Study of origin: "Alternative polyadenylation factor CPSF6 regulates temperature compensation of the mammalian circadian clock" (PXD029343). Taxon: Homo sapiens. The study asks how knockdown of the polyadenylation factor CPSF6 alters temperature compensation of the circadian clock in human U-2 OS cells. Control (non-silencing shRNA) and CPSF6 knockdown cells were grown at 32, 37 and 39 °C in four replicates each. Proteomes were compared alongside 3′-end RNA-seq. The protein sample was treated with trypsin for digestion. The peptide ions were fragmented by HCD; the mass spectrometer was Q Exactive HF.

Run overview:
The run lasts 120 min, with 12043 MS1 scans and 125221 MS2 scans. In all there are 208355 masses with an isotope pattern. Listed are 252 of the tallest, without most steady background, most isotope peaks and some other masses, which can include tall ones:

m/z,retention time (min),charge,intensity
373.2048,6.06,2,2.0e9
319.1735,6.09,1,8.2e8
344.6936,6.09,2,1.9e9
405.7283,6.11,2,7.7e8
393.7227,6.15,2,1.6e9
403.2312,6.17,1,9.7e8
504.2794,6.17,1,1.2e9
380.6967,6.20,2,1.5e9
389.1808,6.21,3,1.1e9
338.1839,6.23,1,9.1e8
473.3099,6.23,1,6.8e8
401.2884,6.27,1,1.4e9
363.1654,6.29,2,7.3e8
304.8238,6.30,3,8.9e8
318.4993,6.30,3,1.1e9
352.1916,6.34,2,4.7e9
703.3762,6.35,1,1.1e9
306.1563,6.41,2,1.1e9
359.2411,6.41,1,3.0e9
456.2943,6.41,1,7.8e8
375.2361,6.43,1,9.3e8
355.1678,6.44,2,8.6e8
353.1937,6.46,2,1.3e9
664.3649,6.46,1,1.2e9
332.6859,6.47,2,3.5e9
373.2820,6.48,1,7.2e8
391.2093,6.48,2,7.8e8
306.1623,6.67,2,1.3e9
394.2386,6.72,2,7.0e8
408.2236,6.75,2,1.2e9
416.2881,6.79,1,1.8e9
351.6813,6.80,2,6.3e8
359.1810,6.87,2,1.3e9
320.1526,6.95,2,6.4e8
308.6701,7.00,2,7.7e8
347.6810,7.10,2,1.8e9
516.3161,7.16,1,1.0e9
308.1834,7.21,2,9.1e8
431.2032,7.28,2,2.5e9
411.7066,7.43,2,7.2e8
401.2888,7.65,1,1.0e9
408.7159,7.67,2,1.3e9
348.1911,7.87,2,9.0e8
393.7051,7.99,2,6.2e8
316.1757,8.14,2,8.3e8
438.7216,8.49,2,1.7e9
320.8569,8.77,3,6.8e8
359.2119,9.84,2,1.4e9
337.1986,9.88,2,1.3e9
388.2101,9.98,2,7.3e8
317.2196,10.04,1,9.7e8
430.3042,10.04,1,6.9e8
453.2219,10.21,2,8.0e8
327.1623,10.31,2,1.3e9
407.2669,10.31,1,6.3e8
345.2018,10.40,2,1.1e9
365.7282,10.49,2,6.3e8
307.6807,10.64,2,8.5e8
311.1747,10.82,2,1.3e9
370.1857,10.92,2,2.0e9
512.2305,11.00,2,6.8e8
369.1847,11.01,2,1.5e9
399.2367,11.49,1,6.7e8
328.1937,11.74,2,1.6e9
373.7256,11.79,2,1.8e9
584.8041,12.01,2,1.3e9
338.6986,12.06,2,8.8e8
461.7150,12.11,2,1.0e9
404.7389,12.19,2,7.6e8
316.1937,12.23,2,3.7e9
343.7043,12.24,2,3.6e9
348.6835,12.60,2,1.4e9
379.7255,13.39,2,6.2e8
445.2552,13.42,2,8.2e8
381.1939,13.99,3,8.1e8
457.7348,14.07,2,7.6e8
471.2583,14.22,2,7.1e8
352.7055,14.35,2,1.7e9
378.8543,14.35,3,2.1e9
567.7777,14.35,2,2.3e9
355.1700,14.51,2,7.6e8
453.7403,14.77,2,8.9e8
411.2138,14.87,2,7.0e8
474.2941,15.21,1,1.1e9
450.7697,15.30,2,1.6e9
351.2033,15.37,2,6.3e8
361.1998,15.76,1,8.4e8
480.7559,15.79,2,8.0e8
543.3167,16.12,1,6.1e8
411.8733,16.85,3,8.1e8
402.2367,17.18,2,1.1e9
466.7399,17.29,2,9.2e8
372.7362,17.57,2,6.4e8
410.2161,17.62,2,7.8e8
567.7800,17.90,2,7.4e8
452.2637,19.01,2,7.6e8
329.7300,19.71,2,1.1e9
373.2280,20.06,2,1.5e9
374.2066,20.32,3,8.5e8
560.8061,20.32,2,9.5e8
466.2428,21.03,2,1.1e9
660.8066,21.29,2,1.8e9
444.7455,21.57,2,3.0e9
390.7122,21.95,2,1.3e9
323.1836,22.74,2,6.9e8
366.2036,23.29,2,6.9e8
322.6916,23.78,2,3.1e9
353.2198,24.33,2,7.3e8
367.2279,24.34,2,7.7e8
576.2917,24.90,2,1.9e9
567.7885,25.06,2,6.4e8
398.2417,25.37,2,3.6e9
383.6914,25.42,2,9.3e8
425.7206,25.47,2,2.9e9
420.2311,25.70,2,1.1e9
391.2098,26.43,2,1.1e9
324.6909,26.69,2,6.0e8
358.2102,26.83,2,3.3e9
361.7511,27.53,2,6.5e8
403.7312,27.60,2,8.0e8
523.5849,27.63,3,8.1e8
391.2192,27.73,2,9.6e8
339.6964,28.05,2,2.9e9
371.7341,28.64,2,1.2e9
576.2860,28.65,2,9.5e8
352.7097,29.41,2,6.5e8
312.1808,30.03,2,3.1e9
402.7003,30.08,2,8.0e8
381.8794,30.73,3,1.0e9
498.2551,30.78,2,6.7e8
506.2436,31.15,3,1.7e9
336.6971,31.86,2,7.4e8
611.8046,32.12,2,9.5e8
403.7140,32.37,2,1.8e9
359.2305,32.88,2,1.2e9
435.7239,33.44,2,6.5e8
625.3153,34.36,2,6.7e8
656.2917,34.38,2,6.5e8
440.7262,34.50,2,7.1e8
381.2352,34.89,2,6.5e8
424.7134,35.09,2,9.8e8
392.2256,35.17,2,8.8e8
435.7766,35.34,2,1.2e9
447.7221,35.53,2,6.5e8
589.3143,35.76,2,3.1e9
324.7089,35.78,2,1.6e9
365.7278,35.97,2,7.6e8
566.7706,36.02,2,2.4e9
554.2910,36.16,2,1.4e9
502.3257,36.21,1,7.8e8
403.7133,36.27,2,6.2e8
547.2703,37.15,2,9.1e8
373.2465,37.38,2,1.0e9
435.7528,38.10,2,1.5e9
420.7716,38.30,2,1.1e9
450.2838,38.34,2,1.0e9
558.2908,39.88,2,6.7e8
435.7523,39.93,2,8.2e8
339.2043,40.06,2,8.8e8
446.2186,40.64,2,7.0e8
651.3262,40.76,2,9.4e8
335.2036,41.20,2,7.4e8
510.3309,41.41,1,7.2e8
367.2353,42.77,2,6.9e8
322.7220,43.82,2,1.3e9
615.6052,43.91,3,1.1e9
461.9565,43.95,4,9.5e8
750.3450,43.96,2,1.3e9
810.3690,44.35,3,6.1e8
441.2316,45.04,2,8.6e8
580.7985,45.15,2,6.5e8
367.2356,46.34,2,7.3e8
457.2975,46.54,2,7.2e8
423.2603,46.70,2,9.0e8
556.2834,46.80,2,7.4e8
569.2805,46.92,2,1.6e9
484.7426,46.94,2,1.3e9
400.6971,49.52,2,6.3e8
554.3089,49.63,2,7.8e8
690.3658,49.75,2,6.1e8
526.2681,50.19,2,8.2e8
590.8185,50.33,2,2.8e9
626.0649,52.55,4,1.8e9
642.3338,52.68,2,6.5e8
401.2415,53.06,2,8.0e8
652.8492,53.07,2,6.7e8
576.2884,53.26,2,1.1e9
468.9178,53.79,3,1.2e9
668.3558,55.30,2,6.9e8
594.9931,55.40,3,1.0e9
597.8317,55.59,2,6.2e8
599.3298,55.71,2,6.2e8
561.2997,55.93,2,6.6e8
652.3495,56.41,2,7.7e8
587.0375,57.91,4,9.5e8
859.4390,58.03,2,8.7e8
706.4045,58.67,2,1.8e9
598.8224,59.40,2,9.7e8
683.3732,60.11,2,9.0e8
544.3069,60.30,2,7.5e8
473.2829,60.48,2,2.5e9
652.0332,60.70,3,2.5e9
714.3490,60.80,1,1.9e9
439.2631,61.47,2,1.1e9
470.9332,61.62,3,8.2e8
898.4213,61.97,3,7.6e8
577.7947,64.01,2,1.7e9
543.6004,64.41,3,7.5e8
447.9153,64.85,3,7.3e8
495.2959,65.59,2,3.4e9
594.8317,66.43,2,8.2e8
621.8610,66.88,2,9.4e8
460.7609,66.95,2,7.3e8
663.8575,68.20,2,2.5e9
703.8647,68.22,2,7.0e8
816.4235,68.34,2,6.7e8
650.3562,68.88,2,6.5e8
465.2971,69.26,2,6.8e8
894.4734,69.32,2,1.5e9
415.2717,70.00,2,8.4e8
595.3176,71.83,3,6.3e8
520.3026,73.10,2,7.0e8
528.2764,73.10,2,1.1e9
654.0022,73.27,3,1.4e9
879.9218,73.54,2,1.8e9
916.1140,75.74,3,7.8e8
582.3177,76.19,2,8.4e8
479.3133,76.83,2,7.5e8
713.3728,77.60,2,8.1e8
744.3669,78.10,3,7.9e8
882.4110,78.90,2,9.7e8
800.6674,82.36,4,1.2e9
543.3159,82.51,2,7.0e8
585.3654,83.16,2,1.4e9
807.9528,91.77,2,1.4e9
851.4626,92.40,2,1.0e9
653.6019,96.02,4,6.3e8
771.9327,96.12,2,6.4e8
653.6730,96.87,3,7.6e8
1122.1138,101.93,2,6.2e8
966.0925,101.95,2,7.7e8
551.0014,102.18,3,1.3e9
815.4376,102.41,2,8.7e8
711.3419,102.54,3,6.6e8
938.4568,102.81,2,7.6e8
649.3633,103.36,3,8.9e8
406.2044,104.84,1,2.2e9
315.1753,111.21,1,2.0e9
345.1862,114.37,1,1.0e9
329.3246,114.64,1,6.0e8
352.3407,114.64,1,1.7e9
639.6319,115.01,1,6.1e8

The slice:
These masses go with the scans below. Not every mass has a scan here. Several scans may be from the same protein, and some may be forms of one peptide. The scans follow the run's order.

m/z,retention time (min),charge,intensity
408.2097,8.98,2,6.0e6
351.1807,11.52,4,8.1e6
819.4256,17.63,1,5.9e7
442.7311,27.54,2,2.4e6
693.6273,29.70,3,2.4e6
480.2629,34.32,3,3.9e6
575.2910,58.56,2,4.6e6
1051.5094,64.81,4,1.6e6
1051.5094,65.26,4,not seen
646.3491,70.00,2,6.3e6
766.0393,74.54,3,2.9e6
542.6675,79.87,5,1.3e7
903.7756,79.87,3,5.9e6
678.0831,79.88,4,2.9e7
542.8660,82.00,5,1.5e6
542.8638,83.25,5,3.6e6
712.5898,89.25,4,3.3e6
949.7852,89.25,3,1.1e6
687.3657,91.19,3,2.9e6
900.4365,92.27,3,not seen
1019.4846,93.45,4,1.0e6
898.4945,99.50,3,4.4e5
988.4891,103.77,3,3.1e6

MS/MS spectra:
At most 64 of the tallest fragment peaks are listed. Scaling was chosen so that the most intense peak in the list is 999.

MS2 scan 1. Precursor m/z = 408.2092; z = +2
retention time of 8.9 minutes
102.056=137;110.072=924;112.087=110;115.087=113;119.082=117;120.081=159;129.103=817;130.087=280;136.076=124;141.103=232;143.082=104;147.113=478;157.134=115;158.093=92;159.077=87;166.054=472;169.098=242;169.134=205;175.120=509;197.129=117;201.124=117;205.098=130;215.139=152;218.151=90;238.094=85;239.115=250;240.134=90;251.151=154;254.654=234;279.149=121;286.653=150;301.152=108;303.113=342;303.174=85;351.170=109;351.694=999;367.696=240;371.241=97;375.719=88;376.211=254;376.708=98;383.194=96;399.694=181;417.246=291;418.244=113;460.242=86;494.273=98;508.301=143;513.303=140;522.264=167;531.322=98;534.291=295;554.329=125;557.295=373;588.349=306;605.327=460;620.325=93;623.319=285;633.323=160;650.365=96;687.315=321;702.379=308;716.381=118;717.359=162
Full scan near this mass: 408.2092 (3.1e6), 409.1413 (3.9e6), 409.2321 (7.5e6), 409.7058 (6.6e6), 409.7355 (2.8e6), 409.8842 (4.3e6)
First choice: KGDVLHM(ox) (fairly high, 95%)
Protein: Peptidyl-prolyl cis-trans isomerase FKBP2 (FKBP2, P26885)
Ions assigned:
ion	m/z
imm. H	110.07
y1	166.05
y2	303.11
y6	687.32
y6-CH4SO	623.32
precursor-CH4SO^2	376.21
y2-CH4SO	239.12
b2-NH3	169.10
precursor-NH3^2	399.69
b5	513.30
y1-CH4SO	102.06
b3	301.15
b4-NH3	383.19
b6	650.37

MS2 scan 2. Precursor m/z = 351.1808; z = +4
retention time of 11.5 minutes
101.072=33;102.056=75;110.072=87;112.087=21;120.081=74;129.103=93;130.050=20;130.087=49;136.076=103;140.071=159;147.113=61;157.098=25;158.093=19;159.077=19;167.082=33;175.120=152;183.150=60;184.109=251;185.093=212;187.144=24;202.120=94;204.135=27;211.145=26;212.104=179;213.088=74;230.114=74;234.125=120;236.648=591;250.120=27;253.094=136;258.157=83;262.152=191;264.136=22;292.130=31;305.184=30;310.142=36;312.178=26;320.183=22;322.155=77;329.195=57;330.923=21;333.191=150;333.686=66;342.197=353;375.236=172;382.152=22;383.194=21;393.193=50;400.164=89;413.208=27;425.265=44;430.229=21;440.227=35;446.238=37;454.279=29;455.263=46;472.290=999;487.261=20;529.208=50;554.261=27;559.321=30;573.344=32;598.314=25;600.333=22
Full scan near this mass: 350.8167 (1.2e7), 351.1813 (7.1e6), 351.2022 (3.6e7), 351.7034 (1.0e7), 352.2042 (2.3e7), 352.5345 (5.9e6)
First choice: none found

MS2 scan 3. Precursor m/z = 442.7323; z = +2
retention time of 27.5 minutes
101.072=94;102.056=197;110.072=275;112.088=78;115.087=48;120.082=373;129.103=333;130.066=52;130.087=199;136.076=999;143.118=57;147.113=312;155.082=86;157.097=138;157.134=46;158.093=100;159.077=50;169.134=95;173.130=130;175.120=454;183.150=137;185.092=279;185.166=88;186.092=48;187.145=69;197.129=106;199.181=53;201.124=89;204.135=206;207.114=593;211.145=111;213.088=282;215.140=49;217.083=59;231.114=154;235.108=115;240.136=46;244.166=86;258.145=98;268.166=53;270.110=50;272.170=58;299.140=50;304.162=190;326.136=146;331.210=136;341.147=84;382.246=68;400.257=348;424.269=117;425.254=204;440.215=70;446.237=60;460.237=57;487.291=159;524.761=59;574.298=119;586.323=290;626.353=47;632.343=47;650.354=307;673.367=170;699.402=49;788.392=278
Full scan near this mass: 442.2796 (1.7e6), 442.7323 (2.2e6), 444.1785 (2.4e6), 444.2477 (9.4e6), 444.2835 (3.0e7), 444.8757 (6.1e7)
First choice: AYYSPVGK (high, 99%)
Protein: Disintegrin and metalloproteinase domain-containing protein 17 (ADAM17, P78536)
Ions assigned:
ion	m/z
imm. Y	136.08
a2	207.11
y4	400.26
y1-H2O	129.10
y1	147.11
y6	650.35
y2	204.14
y1-NH3	130.09
y5	487.29
b2	235.11
y4-H2O	382.25
y6-H2O	632.34

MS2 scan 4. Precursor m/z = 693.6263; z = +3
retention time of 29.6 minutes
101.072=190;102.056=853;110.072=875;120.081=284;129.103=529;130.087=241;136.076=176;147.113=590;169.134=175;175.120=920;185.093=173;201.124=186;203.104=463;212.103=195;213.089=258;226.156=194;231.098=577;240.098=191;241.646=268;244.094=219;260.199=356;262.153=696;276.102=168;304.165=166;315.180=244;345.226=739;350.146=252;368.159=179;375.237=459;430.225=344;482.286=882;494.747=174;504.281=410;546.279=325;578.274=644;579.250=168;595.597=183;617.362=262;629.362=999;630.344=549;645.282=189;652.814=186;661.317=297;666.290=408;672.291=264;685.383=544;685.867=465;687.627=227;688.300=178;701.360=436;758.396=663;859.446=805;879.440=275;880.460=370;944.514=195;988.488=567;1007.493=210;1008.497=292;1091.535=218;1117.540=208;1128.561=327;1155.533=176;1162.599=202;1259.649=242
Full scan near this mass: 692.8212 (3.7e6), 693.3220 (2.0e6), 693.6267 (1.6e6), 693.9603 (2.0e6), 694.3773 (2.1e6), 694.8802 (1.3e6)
First choice: ETHM(ox)M(ox)GNEEETEFHGLR (high, 99%)
Protein: Ribosomal oxygenase 2 (RIOX2, Q8IUF8)
Ions assigned:
ion	m/z
y5	629.36
y1	175.12
y4	482.29
imm. H	110.07
a1	102.06
y7	859.45
y3	345.23
y6	758.40
b2	231.10
y8	988.49
a2	203.10
y7^2	430.23
imm. F	120.08
y4^2	241.65
y11-NH3^2	672.29
b2-H2O	213.09
b3-H2O	350.15
y5^2	315.18
precursor-H2O^3	687.63
internal NE	244.09
y9	1117.54
b3	368.16
y8^2	494.75

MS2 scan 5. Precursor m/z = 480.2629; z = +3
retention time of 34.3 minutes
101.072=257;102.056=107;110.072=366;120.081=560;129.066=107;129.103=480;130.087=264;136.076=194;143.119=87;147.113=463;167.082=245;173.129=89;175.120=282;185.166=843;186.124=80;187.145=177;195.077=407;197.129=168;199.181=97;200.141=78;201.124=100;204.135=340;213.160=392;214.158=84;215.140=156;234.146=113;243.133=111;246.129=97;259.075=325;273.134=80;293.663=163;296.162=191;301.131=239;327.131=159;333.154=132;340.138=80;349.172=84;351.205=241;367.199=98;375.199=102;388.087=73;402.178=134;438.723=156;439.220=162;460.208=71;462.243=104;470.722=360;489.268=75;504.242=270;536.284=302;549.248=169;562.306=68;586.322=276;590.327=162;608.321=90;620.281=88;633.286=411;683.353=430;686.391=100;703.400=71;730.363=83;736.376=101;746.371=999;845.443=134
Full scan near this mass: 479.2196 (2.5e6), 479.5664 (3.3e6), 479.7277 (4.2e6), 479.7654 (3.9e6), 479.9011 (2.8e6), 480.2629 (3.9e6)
First choice: LHGTAQQLLQDSK (fairly high, 90%)
Protein: Serine/threonine-protein kinase N2 (PKN2, Q16513)
Ions assigned:
ion	m/z
y1-H2O	129.10
y1	147.11
imm. H	110.07
y1-NH3	130.09
imm. Q	101.07
y2	234.15
b5-H2O	462.24
b7	736.38
b6	608.32
y3	349.17
y4-NH3	460.21
y6	703.40
Likely co-fragmented peptide: HYTFASGSPDNIK/3 at m/z 479.57, with b2 301.13, b3 402.18, y4 489.27, b4 549.25, y5 586.32, b5 620.28

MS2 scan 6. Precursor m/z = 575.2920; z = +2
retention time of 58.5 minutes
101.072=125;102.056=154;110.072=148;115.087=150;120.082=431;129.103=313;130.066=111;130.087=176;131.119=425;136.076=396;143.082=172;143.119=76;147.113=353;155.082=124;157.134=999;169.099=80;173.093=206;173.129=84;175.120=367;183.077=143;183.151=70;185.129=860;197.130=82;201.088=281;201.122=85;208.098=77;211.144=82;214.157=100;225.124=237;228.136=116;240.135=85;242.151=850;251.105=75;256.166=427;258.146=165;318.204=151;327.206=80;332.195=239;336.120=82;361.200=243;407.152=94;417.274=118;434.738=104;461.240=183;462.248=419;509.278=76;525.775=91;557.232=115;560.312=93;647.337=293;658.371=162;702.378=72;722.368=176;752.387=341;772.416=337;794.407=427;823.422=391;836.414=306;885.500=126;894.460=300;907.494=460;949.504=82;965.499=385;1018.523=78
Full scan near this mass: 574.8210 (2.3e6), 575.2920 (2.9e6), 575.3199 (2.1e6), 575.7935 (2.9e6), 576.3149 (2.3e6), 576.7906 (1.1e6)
First choice: EALNM(ox)LTWR (high, 99%)
Protein: CD109 antigen (CD109, Q6YHK3)
Ions assigned:
ion	m/z
y3	462.25
y1	175.12
y6-CH4SO	772.42
y6	836.41
b2	201.09
y2	361.20
a2	173.09
y5	722.37
y5-CH4SO	658.37
a1	102.06
b2-H2O	183.08
y7-CH4SO	885.50
y7	949.50
Likely co-fragmented peptide: LQIFSVEGQK/2 at m/z 574.82, with y1 147.11, b2 242.15, y3 332.20, y4 461.24, y6 647.34, y7 794.41, y8 907.49

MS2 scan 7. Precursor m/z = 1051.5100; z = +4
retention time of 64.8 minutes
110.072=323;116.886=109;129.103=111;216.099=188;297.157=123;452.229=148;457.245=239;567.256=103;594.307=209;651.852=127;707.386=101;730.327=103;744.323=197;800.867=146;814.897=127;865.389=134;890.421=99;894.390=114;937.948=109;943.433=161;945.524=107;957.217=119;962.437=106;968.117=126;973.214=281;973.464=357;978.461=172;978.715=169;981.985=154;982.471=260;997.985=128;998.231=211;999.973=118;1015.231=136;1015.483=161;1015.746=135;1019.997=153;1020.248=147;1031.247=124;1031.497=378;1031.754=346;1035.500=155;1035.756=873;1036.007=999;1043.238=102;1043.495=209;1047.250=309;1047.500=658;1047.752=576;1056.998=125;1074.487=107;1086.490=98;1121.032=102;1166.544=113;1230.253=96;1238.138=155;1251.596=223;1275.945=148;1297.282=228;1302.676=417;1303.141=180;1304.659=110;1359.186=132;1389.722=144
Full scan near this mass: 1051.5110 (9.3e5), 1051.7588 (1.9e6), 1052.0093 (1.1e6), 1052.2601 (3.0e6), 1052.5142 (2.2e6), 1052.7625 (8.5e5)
First choice: NTVHDQEHIM(ox)EHLEGVINKPEAEM(ox)SPQELQLHYFK (fairly high, 90%)
Protein: Multiple coagulation factor deficiency protein 2 (MCFD2, Q8NI22)
Ions assigned:
ion	m/z
precursor-NH3^4 M+1	1047.50
precursor-NH3^4 M+2	1047.75
y10	1302.68
y16-NH3^2	973.46
imm. H	110.07
precursor-NH3^4	1047.25
y3	457.25
y4	594.31
b12^2	744.32
b2	216.10
b16^2	943.43
y16^2	981.99
b4	452.23
b13^2	800.87
y11	1389.72
b14^2	865.39
y10^2	651.85
b18^2	1057.00
b3-H2O	297.16
b17^2	999.97
y1-H2O	129.10
b9	1074.49
b5	567.26
b19^2	1121.03
y5	707.39

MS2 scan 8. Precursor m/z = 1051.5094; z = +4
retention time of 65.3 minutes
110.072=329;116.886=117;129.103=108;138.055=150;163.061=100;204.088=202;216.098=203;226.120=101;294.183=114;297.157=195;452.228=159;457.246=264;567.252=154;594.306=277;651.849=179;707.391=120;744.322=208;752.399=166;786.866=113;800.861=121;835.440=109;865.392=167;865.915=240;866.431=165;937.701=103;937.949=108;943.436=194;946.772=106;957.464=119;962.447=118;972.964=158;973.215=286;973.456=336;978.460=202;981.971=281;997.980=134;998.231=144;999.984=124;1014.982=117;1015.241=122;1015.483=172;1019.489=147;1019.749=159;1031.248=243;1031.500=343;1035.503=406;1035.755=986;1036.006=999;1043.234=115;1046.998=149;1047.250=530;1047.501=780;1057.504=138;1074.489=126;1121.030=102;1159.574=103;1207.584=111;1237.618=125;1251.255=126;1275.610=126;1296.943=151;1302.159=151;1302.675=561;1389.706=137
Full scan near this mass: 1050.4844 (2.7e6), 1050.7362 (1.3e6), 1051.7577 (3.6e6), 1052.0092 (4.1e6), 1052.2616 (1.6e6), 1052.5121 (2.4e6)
Same precursor as scan 7. Shared peaks include that scan's b19^2, y3, y4, y5, y10, y10^2, y11 and y16^2.
First choice: NTVHDQEHIM(ox)EHLEGVINKPEAEM(ox)SPQELQLHYFK (high, 99%)
Protein: Multiple coagulation factor deficiency protein 2 (MCFD2, Q8NI22)
Ions assigned:
ion	m/z
precursor-CH4SO^4 M+2	1036.01
precursor-CH4SO^4 M+1	1035.76
precursor-NH3^4 M+1	1047.50
y10	1302.68
precursor-NH3^4	1047.25
precursor-CH4SO^4	1035.50
y16-NH3^2	973.46
imm. H	110.07
y16^2	981.97
y4	594.31
y3	457.25
b12^2	744.32
b2	216.10
b3-H2O	297.16
b16^2	943.44
y10^2	651.85
b14^2	865.39
b4	452.23
y16-H2O^2	972.96
b5	567.25
y22^2	1302.16
y32^3	1296.94
precursor-H2O^4	1047.00
y11	1389.71
b9	1074.49
y31^3	1251.26
y21^2	1237.62
b17^2	999.98
b13^2	800.86
y5	707.39
y2	294.18
y6	835.44
y1-H2O	129.10
y19^2	1159.57
b19^2	1121.03
internal PQ	226.12

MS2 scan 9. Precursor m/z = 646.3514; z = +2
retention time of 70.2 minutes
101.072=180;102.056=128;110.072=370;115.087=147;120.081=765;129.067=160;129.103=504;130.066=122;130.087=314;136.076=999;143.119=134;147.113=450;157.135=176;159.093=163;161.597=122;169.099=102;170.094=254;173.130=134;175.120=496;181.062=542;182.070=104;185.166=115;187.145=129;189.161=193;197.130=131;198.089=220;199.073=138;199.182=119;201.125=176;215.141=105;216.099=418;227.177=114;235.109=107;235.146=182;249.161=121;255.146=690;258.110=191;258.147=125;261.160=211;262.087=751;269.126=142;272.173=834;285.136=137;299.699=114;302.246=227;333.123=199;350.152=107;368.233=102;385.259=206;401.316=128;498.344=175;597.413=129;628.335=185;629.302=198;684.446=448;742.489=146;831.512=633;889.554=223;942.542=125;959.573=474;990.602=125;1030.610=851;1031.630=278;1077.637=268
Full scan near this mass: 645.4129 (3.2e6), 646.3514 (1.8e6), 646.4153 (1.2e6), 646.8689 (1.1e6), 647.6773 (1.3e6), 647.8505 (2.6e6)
First choice: NM(ox)AQFSVLLPR (high, 99%)
Protein: S-methyl-5'-thioadenosine phosphorylase (MTAP, Q13126)
Ions assigned:
ion	m/z
y9	1030.61
y2	272.17
imm. F	120.08
b2	262.09
y2-NH3	255.15
y7	831.51
y1	175.12
y8	959.57
y6	684.45
b2-CH4SO	198.09
y3	385.26
b3	333.12
imm. Q	101.07
y4	498.34
b3-CH4SO	269.13
y5	597.41
y8-NH3	942.54
internal LL-CO	199.18
internal LL	227.18
internal FS	235.11
y3-NH3	368.23

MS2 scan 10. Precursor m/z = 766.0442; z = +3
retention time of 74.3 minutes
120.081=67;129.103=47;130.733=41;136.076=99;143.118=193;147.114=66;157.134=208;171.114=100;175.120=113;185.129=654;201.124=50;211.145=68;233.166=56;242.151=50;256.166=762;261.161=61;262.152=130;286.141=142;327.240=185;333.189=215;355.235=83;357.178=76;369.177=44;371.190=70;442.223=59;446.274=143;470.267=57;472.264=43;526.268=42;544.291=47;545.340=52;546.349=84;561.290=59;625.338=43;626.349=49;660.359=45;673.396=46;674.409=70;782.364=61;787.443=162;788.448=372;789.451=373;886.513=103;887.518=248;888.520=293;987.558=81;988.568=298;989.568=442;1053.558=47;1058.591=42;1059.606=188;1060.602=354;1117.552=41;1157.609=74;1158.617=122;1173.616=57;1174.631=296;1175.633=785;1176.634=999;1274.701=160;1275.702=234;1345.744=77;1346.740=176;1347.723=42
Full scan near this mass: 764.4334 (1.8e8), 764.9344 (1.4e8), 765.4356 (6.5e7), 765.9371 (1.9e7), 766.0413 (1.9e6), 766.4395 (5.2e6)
First choice: IMM(diox)FIGGPATQGPGM(ox)VVGDELK (very low, 25%) or IM(diox)MFIGGPATQGPGM(ox)VVGDELK (very low, 10%)
Localization is not certain.
Protein: Protein transport protein Sec23A (SEC23A, Q15436), if the peptide is right
Ions assigned under the best match:
ion	m/z
imm. F	120.08
y1	147.11
b7	782.36
y5	561.29
y11-CH4SO	1053.56
y1-H2O	129.10
y6	660.36
y11	1117.55

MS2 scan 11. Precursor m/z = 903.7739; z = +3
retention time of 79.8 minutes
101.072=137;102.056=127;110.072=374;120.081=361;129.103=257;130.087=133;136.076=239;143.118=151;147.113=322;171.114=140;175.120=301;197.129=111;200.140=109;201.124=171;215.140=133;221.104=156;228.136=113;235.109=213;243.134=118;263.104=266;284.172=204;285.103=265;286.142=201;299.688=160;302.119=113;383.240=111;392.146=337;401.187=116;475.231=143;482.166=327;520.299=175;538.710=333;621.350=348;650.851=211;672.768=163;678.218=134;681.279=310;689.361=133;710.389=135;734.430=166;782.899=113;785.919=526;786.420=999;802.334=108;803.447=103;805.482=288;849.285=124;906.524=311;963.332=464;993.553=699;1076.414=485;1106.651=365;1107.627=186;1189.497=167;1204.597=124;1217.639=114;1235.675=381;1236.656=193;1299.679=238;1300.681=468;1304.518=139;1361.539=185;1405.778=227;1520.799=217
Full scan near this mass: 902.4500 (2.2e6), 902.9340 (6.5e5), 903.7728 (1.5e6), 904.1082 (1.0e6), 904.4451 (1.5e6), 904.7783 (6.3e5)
First choice: M(ox)HDYDGNNLLDGLELSTAITHVHK (high, 99%)
Protein: Multiple coagulation factor deficiency protein 2 (MCFD2, Q8NI22)
Ions assigned:
ion	m/z
y9	993.55
b9	1076.41
b8	963.33
y11	1235.68
imm. H	110.07
y10	1106.65
y5	621.35
b9^2	538.71
b8^2	482.17
y1	147.11
y8	906.52
b12^2	681.28
y7	805.48
b2	285.10
y1-H2O	129.10
imm. Y	136.08
y13	1405.78
y14	1520.80
y2	284.17
internal LDG	286.14
b12	1361.54
y4	520.30
internal LS	201.12
b10	1189.50
y6	734.43
b12-NH3^2	672.77
b2-CH4SO	221.10
internal GL-CO	143.12
internal GL	171.11
b11	1304.52
b5	678.22
y1-NH3	130.09
internal IT	215.14
imm. E	102.06
b7	849.29
y22-NH3^2	1204.60
internal LE	243.13
internal NL	228.14
y3	383.24
internal IT-H2O	197.13
internal NL-CO	200.14
b14^2	802.33

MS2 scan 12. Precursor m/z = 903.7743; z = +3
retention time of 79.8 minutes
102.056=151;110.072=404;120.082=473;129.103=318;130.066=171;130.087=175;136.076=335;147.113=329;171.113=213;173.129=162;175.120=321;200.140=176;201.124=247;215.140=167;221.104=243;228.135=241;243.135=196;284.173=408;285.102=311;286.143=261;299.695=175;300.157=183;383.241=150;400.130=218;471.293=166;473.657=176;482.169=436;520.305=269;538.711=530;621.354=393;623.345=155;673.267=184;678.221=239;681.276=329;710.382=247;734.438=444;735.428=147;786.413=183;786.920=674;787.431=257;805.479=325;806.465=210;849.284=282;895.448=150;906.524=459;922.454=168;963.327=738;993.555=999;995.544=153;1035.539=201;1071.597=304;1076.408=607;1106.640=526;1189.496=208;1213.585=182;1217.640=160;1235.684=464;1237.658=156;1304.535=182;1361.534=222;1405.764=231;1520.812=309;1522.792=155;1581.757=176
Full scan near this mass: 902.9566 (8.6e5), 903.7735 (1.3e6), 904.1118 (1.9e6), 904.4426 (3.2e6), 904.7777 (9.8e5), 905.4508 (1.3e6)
The same precursor as scan 11 and at about the same time. Shared peaks include scan 11's y6, y7, y8, y9, y10, y11, y13 and y14.
First choice: M(ox)HDYDGNNLLDGLELSTAITHVHK (high, 99%)
Protein: Multiple coagulation factor deficiency protein 2 (MCFD2, Q8NI22)
Ions assigned:
ion	m/z
y9	993.56
b8	963.33
b9	1076.41
b9^2	538.71
y10	1106.64
y11	1235.68
y8	906.52
y6	734.44
b8^2	482.17
y2	284.17
imm. H	110.07
y5	621.35
imm. Y	136.08
y1	147.11
b12^2	681.28
y7	805.48
y1-H2O	129.10
b2	285.10
y14	1520.81
b7	849.28
y4	520.31
internal LDG	286.14
internal LS	201.12
b2-CH4SO	221.10
internal NL	228.14
b5	678.22
y13	1405.76
b12	1361.53
b3	400.13
internal GL	171.11
b10	1189.50
internal LE	243.14
internal GLE	300.16
b22^2	1213.59
b11	1304.54
internal NL-CO	200.14
b8-NH3^2	473.66
y1-NH3	130.09
internal IT	215.14
internal LS-CO	173.13
y11-H2O	1217.64
imm. E	102.06
y3	383.24

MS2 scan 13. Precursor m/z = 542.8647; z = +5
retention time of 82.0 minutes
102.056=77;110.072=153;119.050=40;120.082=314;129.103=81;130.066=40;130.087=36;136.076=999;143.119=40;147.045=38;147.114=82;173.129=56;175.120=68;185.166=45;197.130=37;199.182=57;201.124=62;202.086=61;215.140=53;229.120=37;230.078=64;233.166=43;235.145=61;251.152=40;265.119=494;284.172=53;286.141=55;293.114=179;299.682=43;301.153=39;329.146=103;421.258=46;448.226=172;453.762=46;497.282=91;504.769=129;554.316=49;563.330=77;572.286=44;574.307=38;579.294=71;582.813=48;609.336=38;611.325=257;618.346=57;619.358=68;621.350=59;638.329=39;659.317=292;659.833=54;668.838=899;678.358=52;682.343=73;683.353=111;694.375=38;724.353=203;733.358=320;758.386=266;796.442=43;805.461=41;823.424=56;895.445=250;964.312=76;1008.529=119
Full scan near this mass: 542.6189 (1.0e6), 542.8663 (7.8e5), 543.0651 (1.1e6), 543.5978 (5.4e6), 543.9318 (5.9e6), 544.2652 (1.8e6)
First choice: M(ox)HDYDGNN(deam)LLDGLELSTAITHVHK (low, 50%) or M(ox)HDYDGN(deam)NLLDGLELSTAITHVHK (very low, 35%)
Localization is not certain.
Protein: Multiple coagulation factor deficiency protein 2 (MCFD2, Q8NI22), if the peptide is right
Ions assigned under the best match:
ion	m/z
imm. Y	136.08
imm. H	110.07
y19-NH3^2	1008.53
y9^2	497.28
y1	147.11
y1-H2O	129.10
imm. E	102.06
b8	964.31
y5	621.35
y11^2	618.35
internal LDG	286.14
y2	284.17
y19^3	678.36
y8^2	453.76
y7	805.46
y13-H2O^2	694.38
y11-H2O^2	609.34
y1-NH3	130.09

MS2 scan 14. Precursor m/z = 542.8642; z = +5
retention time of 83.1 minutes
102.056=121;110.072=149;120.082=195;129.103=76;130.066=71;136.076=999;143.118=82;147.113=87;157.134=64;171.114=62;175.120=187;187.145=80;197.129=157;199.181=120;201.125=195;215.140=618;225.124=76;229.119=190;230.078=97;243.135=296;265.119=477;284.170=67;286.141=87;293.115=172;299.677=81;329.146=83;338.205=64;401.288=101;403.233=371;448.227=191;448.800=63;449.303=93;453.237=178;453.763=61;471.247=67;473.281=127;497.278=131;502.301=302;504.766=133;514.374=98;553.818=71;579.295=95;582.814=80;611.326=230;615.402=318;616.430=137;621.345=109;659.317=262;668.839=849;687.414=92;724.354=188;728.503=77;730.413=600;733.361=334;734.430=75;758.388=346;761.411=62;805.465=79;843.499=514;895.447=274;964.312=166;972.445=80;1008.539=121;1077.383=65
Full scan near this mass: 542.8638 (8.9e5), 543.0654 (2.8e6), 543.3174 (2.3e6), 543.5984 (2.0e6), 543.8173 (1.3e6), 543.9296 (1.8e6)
First choice: M(ox)HDYDGNN(deam)LLDGLELSTAITHVHK (low, 50%) or M(ox)HDYDGN(deam)NLLDGLELSTAITHVHK (very low, 35%)
Localization is not certain.
Protein: Multiple coagulation factor deficiency protein 2 (MCFD2, Q8NI22)
Ions assigned under the best match:
ion	m/z
imm. Y	136.08
y7^2	403.23
b8	964.31
imm. H	110.07
y9^2	497.28
imm. E	102.06
y5	621.35
y1	147.11
internal LDG	286.14
y7	805.47
y1-H2O	129.10
y6	734.43
y10^2	553.82
y2	284.17
b9	1077.38
y8^2	453.76

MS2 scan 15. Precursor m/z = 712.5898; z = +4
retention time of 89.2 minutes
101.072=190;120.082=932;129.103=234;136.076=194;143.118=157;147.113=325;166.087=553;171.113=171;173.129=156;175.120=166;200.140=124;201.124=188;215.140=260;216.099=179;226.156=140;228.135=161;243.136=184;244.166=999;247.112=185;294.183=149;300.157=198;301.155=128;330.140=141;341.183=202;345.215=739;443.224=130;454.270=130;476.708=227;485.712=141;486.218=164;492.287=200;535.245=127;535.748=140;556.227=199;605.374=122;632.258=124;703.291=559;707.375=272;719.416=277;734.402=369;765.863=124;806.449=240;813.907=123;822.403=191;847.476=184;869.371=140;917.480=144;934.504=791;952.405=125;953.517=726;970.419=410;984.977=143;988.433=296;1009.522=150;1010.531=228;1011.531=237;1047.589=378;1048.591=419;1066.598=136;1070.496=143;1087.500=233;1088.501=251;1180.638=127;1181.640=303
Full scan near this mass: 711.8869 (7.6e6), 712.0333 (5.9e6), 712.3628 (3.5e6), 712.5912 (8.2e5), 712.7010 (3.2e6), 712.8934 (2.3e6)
First choice: VM(ox)EGLDAFDDLM(ox)QHTHIQPWYLR (low, 60%)
Protein: Prostaglandin E synthase 2 (PTGES2, Q9H7Z7), if the peptide is right
Ions assigned:
ion	m/z
imm. F	120.08
y5	734.40
imm. Y	136.08
imm. Q	101.07
b2	247.11
y1	175.12
y15^2	984.98
Likely co-fragmented peptide: FPEEEAPSTVLSQNLFTPK/3 at m/z 712.03, with y1 147.11, y2 244.17, y3 345.22, b5 632.26, b6 703.29, y8 934.50, y9 1047.59, b10 1087.50

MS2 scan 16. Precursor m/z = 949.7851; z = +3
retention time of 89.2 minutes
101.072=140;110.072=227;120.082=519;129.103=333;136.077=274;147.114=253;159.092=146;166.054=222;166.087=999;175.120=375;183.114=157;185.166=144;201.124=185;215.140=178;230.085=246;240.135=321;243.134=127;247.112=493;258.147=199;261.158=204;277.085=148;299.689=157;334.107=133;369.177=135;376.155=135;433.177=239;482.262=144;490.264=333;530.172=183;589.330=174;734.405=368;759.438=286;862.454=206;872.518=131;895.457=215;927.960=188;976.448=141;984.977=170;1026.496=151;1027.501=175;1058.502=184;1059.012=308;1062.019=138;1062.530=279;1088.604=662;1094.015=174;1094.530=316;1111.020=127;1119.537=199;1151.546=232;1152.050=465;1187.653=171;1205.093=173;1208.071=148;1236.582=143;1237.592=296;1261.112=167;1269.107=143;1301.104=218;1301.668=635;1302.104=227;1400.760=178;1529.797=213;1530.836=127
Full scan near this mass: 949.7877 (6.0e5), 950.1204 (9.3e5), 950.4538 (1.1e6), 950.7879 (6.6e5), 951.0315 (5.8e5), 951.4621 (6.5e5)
First choice: VM(ox)EGLDAFDDLM(ox)QHTHIQPWYLR (fairly high, 90%)
Protein: Prostaglandin E synthase 2 (PTGES2, Q9H7Z7)
Ions assigned:
ion	m/z
imm. F	120.08
b2	247.11
y18^2 M+1	1152.05
y1	175.12
y5	734.41
y16^2 M+1	1059.01
imm. Y	136.08
b4	433.18
y18^2	1151.55
imm. H	110.07
y21^2	1301.10
y6	862.45
y18-CH4SO^2	1119.54
y16^2	1058.50
y17^2	1094.02
y15^2	984.98
b2-CH4SO	183.11
y19^2	1208.07
imm. W	159.09
b5-CH4SO	482.26
y20^2	1236.58
y15-NH3^2	976.45
imm. Q	101.07
b3	376.16
b4-CH4SO	369.18
internal M(ox)EG	334.11

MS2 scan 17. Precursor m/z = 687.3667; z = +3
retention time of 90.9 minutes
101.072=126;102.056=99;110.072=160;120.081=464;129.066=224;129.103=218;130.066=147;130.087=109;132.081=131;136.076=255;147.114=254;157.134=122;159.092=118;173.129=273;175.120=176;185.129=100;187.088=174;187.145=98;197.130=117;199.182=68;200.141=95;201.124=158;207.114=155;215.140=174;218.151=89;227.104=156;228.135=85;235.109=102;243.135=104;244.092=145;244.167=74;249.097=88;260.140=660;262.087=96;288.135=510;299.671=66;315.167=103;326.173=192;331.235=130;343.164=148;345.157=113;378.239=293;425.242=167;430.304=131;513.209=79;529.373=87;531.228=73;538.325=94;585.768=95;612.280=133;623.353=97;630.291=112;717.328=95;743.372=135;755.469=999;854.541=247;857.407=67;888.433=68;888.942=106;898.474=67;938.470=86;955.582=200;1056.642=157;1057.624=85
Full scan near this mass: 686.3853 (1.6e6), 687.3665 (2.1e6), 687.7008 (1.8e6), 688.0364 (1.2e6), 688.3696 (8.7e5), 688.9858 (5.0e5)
First choice: TWGADVINM(ox)TTVPEVVLAK (high, 99%)
Protein: S-methyl-5'-thioadenosine phosphorylase (MTAP, Q13126)
Ions assigned:
ion	m/z
y7	755.47
a2	260.14
b2	288.14
y7^2	378.24
y1	147.11
y8	854.54
internal GA	129.07
y1-H2O	129.10
y9	955.58
internal VPE	326.17
internal VPEV	425.24
y2-NH3	201.12
y10	1056.64
internal PE	227.10
internal GADV	343.16
internal GAD	244.09
b7	743.37
b6-H2O	612.28
y4	430.30
y3	331.24
internal GA-CO	101.07
internal LA-CO	157.13
imm. W	159.09
internal VP	197.13
b3	345.16
b6	630.29
y1-NH3	130.09
internal LA	185.13
imm. E	102.06
internal NM(ox)	262.09
y2-H2O	200.14
internal PEVVL	538.33
y2	218.15
y5	529.37
internal IN	228.14
b5-H2O	513.21
b5	531.23

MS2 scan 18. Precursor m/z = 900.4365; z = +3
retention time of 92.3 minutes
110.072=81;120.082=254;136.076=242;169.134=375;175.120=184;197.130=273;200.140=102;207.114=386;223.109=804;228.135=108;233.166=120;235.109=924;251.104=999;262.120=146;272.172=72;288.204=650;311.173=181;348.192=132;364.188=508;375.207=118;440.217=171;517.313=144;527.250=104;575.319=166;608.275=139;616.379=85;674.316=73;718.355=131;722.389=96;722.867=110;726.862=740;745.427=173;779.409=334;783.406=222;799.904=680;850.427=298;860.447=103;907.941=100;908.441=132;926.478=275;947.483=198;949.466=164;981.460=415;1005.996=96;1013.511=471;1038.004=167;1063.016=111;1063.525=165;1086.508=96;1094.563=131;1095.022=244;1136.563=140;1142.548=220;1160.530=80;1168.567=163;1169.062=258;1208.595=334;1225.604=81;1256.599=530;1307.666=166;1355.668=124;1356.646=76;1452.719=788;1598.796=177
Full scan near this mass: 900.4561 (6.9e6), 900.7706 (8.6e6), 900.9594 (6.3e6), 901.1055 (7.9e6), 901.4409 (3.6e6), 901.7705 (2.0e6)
First choice: SYLFNIM(ox)DTPGHVNFSDEVTAGLR (high, 99%)
Protein: 116 kDa U5 small nuclear ribonucleoprotein component (EFTUD2, Q15029)
Ions assigned:
ion	m/z
b2	251.10
a2	223.11
y15^2	799.90
y2	288.20
b3	364.19
y18^2	981.46
y11	1208.60
y16^2	850.43
y21^2 M+1	1169.06
imm. F	120.08
y20^2	1095.02
imm. Y	136.08
y9	947.48
y1	175.12
y15	1598.80
y7	745.43
y19^2	1038.00
y12	1307.67
y18-CH4SO^2	949.47
y21^2	1168.57
internal FN	262.12
y5	517.31
y21-CH4SO^2	1136.56
b5-NH3	608.28
y17^2 M+1	908.44
internal LFN	375.21
y13^2	722.87
internal NI	228.14
y8	860.45
internal NI-CO	200.14
y17^2	907.94
y19-CH4SO^2	1006.00
y20-NH3^2	1086.51
y6	616.38
imm. H	110.07
Likely co-fragmented peptide: AYLPVNESFGFTADLR/2 at m/z 900.46, with b2 235.11, b3 348.19, y5 575.32, y6 722.39, y7 779.41, y8 926.48, y9 1013.51, y10 1142.55, y11 1256.60, y12 1355.67, y13 1452.72

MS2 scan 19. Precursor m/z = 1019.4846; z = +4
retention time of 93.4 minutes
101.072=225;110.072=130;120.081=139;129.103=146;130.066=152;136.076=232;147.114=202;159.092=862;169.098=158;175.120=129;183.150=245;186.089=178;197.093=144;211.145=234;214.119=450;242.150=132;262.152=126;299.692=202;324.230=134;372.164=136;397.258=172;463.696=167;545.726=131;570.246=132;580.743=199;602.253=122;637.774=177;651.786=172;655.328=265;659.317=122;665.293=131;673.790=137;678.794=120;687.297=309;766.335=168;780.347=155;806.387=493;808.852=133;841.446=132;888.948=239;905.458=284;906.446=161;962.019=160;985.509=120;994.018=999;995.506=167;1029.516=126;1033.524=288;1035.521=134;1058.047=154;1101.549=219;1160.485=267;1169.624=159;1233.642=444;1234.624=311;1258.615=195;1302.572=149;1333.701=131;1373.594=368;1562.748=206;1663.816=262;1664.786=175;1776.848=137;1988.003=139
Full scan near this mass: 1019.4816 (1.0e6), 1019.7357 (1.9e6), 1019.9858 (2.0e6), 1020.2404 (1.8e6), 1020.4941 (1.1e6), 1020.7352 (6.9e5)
First choice: VNPSQTHNNM(ox)YAWGQESGAPILTDDVSLQVFM(ox)DHLK (high, 99%)
Protein: Protein transport protein Sec23A (SEC23A, Q15436)
Ions assigned:
ion	m/z
y17^2	994.02
imm. W	159.09
y6	806.39
b2	214.12
y10	1233.64
b12	1373.59
b12^2	687.30
y8	1033.52
y7	905.46
internal PILTDD	655.33
y14	1663.82
internal PI-CO	183.15
y15^2	888.95
internal PI	211.15
imm. Y	136.08
imm. Q	101.07
y20^2	1101.55
y13	1562.75
y1	147.11
y23^2	1258.62
internal GQ	186.09
y3	397.26
b11^2	651.79
y17-CH4SO^2	962.02
internal AP	169.10
b13^2	780.35
y19^2	1058.05
b11	1302.57
y1-H2O	129.10
b2-NH3	197.09
imm. F	120.08
internal PIL	324.23
b14^2	808.85
internal LQ	242.15
b10^2	570.25
imm. H	110.07
y18^2	1029.52
y5	659.32
b12-NH3^2	678.79
y17-NH3^2	985.51

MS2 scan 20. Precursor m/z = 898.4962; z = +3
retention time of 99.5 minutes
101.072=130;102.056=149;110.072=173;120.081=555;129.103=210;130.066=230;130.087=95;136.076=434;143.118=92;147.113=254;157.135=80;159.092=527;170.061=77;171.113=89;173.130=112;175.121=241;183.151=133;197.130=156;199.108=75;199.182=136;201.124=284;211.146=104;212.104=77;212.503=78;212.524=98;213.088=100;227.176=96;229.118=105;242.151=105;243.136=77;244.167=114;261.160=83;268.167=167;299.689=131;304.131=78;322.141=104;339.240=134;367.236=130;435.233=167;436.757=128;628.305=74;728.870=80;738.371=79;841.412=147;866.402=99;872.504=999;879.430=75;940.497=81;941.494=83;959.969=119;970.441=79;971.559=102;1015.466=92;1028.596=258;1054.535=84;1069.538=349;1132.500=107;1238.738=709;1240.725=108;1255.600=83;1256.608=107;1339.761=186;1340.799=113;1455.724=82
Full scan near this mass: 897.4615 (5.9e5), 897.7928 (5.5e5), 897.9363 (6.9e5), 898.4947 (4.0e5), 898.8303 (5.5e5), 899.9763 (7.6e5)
First choice: LISHM(ox)GSVVEWVTPLGVPVIQPYR (high, 99%)
Protein: DNA-directed RNA polymerase, mitochondrial (POLRMT, O00411)
Ions assigned:
ion	m/z
y7	872.50
y11	1238.74
imm. W	159.09
imm. Y	136.08
b10	1069.54
internal IS	201.12
y9	1028.60
y1	175.12
y12	1339.76
imm. H	110.07
internal PLG	268.17
y3	435.23
internal VP	197.13
imm. E	102.06
b8	841.41
a2	199.18
internal PL-CO	183.15
imm. Q	101.07
internal PLGV	367.24
y7^2	436.76
internal IS-CO	173.13
b11 M+1	1256.61
internal VE	229.12
internal IQ	242.15
internal PL	211.15
y8	971.56
b2	227.18
internal LG-CO	143.12
internal LG	171.11
b11	1255.60
b9 M+1	941.49
b13	1455.72
b9	940.50
internal TP	199.11
b11^2	628.31

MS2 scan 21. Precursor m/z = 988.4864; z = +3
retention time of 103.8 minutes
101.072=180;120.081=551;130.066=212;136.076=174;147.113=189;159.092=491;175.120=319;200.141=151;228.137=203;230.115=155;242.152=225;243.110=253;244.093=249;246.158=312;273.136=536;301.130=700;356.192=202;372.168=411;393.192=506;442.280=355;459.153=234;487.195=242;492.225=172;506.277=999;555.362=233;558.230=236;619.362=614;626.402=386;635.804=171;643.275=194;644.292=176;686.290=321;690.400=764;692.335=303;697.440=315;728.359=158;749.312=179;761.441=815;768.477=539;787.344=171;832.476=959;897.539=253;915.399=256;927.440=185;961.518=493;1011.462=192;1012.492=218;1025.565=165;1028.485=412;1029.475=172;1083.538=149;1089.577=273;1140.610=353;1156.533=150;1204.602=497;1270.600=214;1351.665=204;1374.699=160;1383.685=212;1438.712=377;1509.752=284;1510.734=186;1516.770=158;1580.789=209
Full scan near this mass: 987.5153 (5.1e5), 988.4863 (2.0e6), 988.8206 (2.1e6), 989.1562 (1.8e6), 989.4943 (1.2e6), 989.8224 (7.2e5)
First choice: NWADAQTQIQNIAASFDQEAAAILM(ox)AR (high, 99%)
Protein: Protein transport protein Sec23A (SEC23A, Q15436)
Ions assigned:
ion	m/z
y4	506.28
y8	832.48
y7	761.44
y6	690.40
b2	301.13
y5	619.36
imm. F	120.08
y8-CH4SO	768.48
a2	273.14
y3	393.19
y11	1204.60
y9	961.52
imm. W	159.09
b9	1028.49
b3	372.17
y6-CH4SO	626.40
y13	1438.71
y4-CH4SO	442.28
y11-CH4SO	1140.61
b6	686.29
y1	175.12
y7-CH4SO	697.44
y2	246.16
y14	1509.75
y10	1089.58
b8	915.40
internal QN	243.11
internal DQ	244.09
b4	487.20
b5	558.23
y5-CH4SO	555.36
internal QI	242.15
b11	1270.60
b12	1383.69
y15	1580.79
y12	1351.67
internal NI	228.14
internal IQN	356.19
b9-NH3	1011.46
imm. Q	101.07
b7	787.34
y13-CH4SO	1374.70
internal QT	230.12
internal NI-CO	200.14
b10	1156.53

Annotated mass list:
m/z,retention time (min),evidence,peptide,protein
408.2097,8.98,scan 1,KGDVLHM(ox),FKBP2
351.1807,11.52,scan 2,not assigned,-
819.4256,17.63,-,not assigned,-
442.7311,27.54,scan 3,AYYSPVGK,ADAM17
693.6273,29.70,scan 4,ETHM(ox)M(ox)GNEEETEFHGLR,RIOX2
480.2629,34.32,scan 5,LHGTAQQLLQDSK,PKN2
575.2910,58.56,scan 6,EALNM(ox)LTWR,CD109
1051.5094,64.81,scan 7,NTVHDQEHIM(ox)EHLEGVINKPEAEM(ox)SPQELQLHYFK,MCFD2
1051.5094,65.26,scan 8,NTVHDQEHIM(ox)EHLEGVINKPEAEM(ox)SPQELQLHYFK,MCFD2
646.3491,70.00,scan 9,NM(ox)AQFSVLLPR,MTAP
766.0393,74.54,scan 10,IMM(diox)FIGGPATQGPGM(ox)VVGDELK (only a guess),"SEC23A, if the peptide is right"
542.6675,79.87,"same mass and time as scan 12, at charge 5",M(ox)HDYDGNNLLDGLELSTAITHVHK,MCFD2
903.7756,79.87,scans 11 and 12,M(ox)HDYDGNNLLDGLELSTAITHVHK,MCFD2
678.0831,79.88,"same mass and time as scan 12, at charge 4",M(ox)HDYDGNNLLDGLELSTAITHVHK,MCFD2
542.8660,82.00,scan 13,M(ox)HDYDGNN(deam)LLDGLELSTAITHVHK (only a guess),"MCFD2, if the peptide is right"
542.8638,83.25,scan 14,M(ox)HDYDGNN(deam)LLDGLELSTAITHVHK (site uncertain),MCFD2
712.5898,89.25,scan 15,VM(ox)EGLDAFDDLM(ox)QHTHIQPWYLR (uncertain),"PTGES2, if the peptide is right"
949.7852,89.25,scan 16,VM(ox)EGLDAFDDLM(ox)QHTHIQPWYLR,PTGES2
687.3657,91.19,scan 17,TWGADVINM(ox)TTVPEVVLAK,MTAP
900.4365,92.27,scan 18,SYLFNIM(ox)DTPGHVNFSDEVTAGLR,EFTUD2
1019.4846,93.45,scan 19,VNPSQTHNNM(ox)YAWGQESGAPILTDDVSLQVFM(ox)DHLK,SEC23A
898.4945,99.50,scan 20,LISHM(ox)GSVVEWVTPLGVPVIQPYR,POLRMT
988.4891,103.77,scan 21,NWADAQTQIQNIAASFDQEAAAILM(ox)AR,SEC23A

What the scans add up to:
- Scans 7, 8, 11, 12 and 14: 2 peptides of Multiple coagulation factor deficiency protein 2 (MCFD2, Q8NI22). These scans cover residues 44-102 of its 146 residues. Scan 13 may belong here too.
- Scans 9 and 17: 2 peptides of S-methyl-5'-thioadenosine phosphorylase (MTAP, Q13126). These scans cover residues 188-206 and 272-282 of its 283 residues.
- Scans 19 and 21: 2 peptides of Protein transport protein Sec23A (SEC23A, Q15436). These scans cover residues 502-528 and 722-757 of its 765 residues. Scan 10 may belong here too.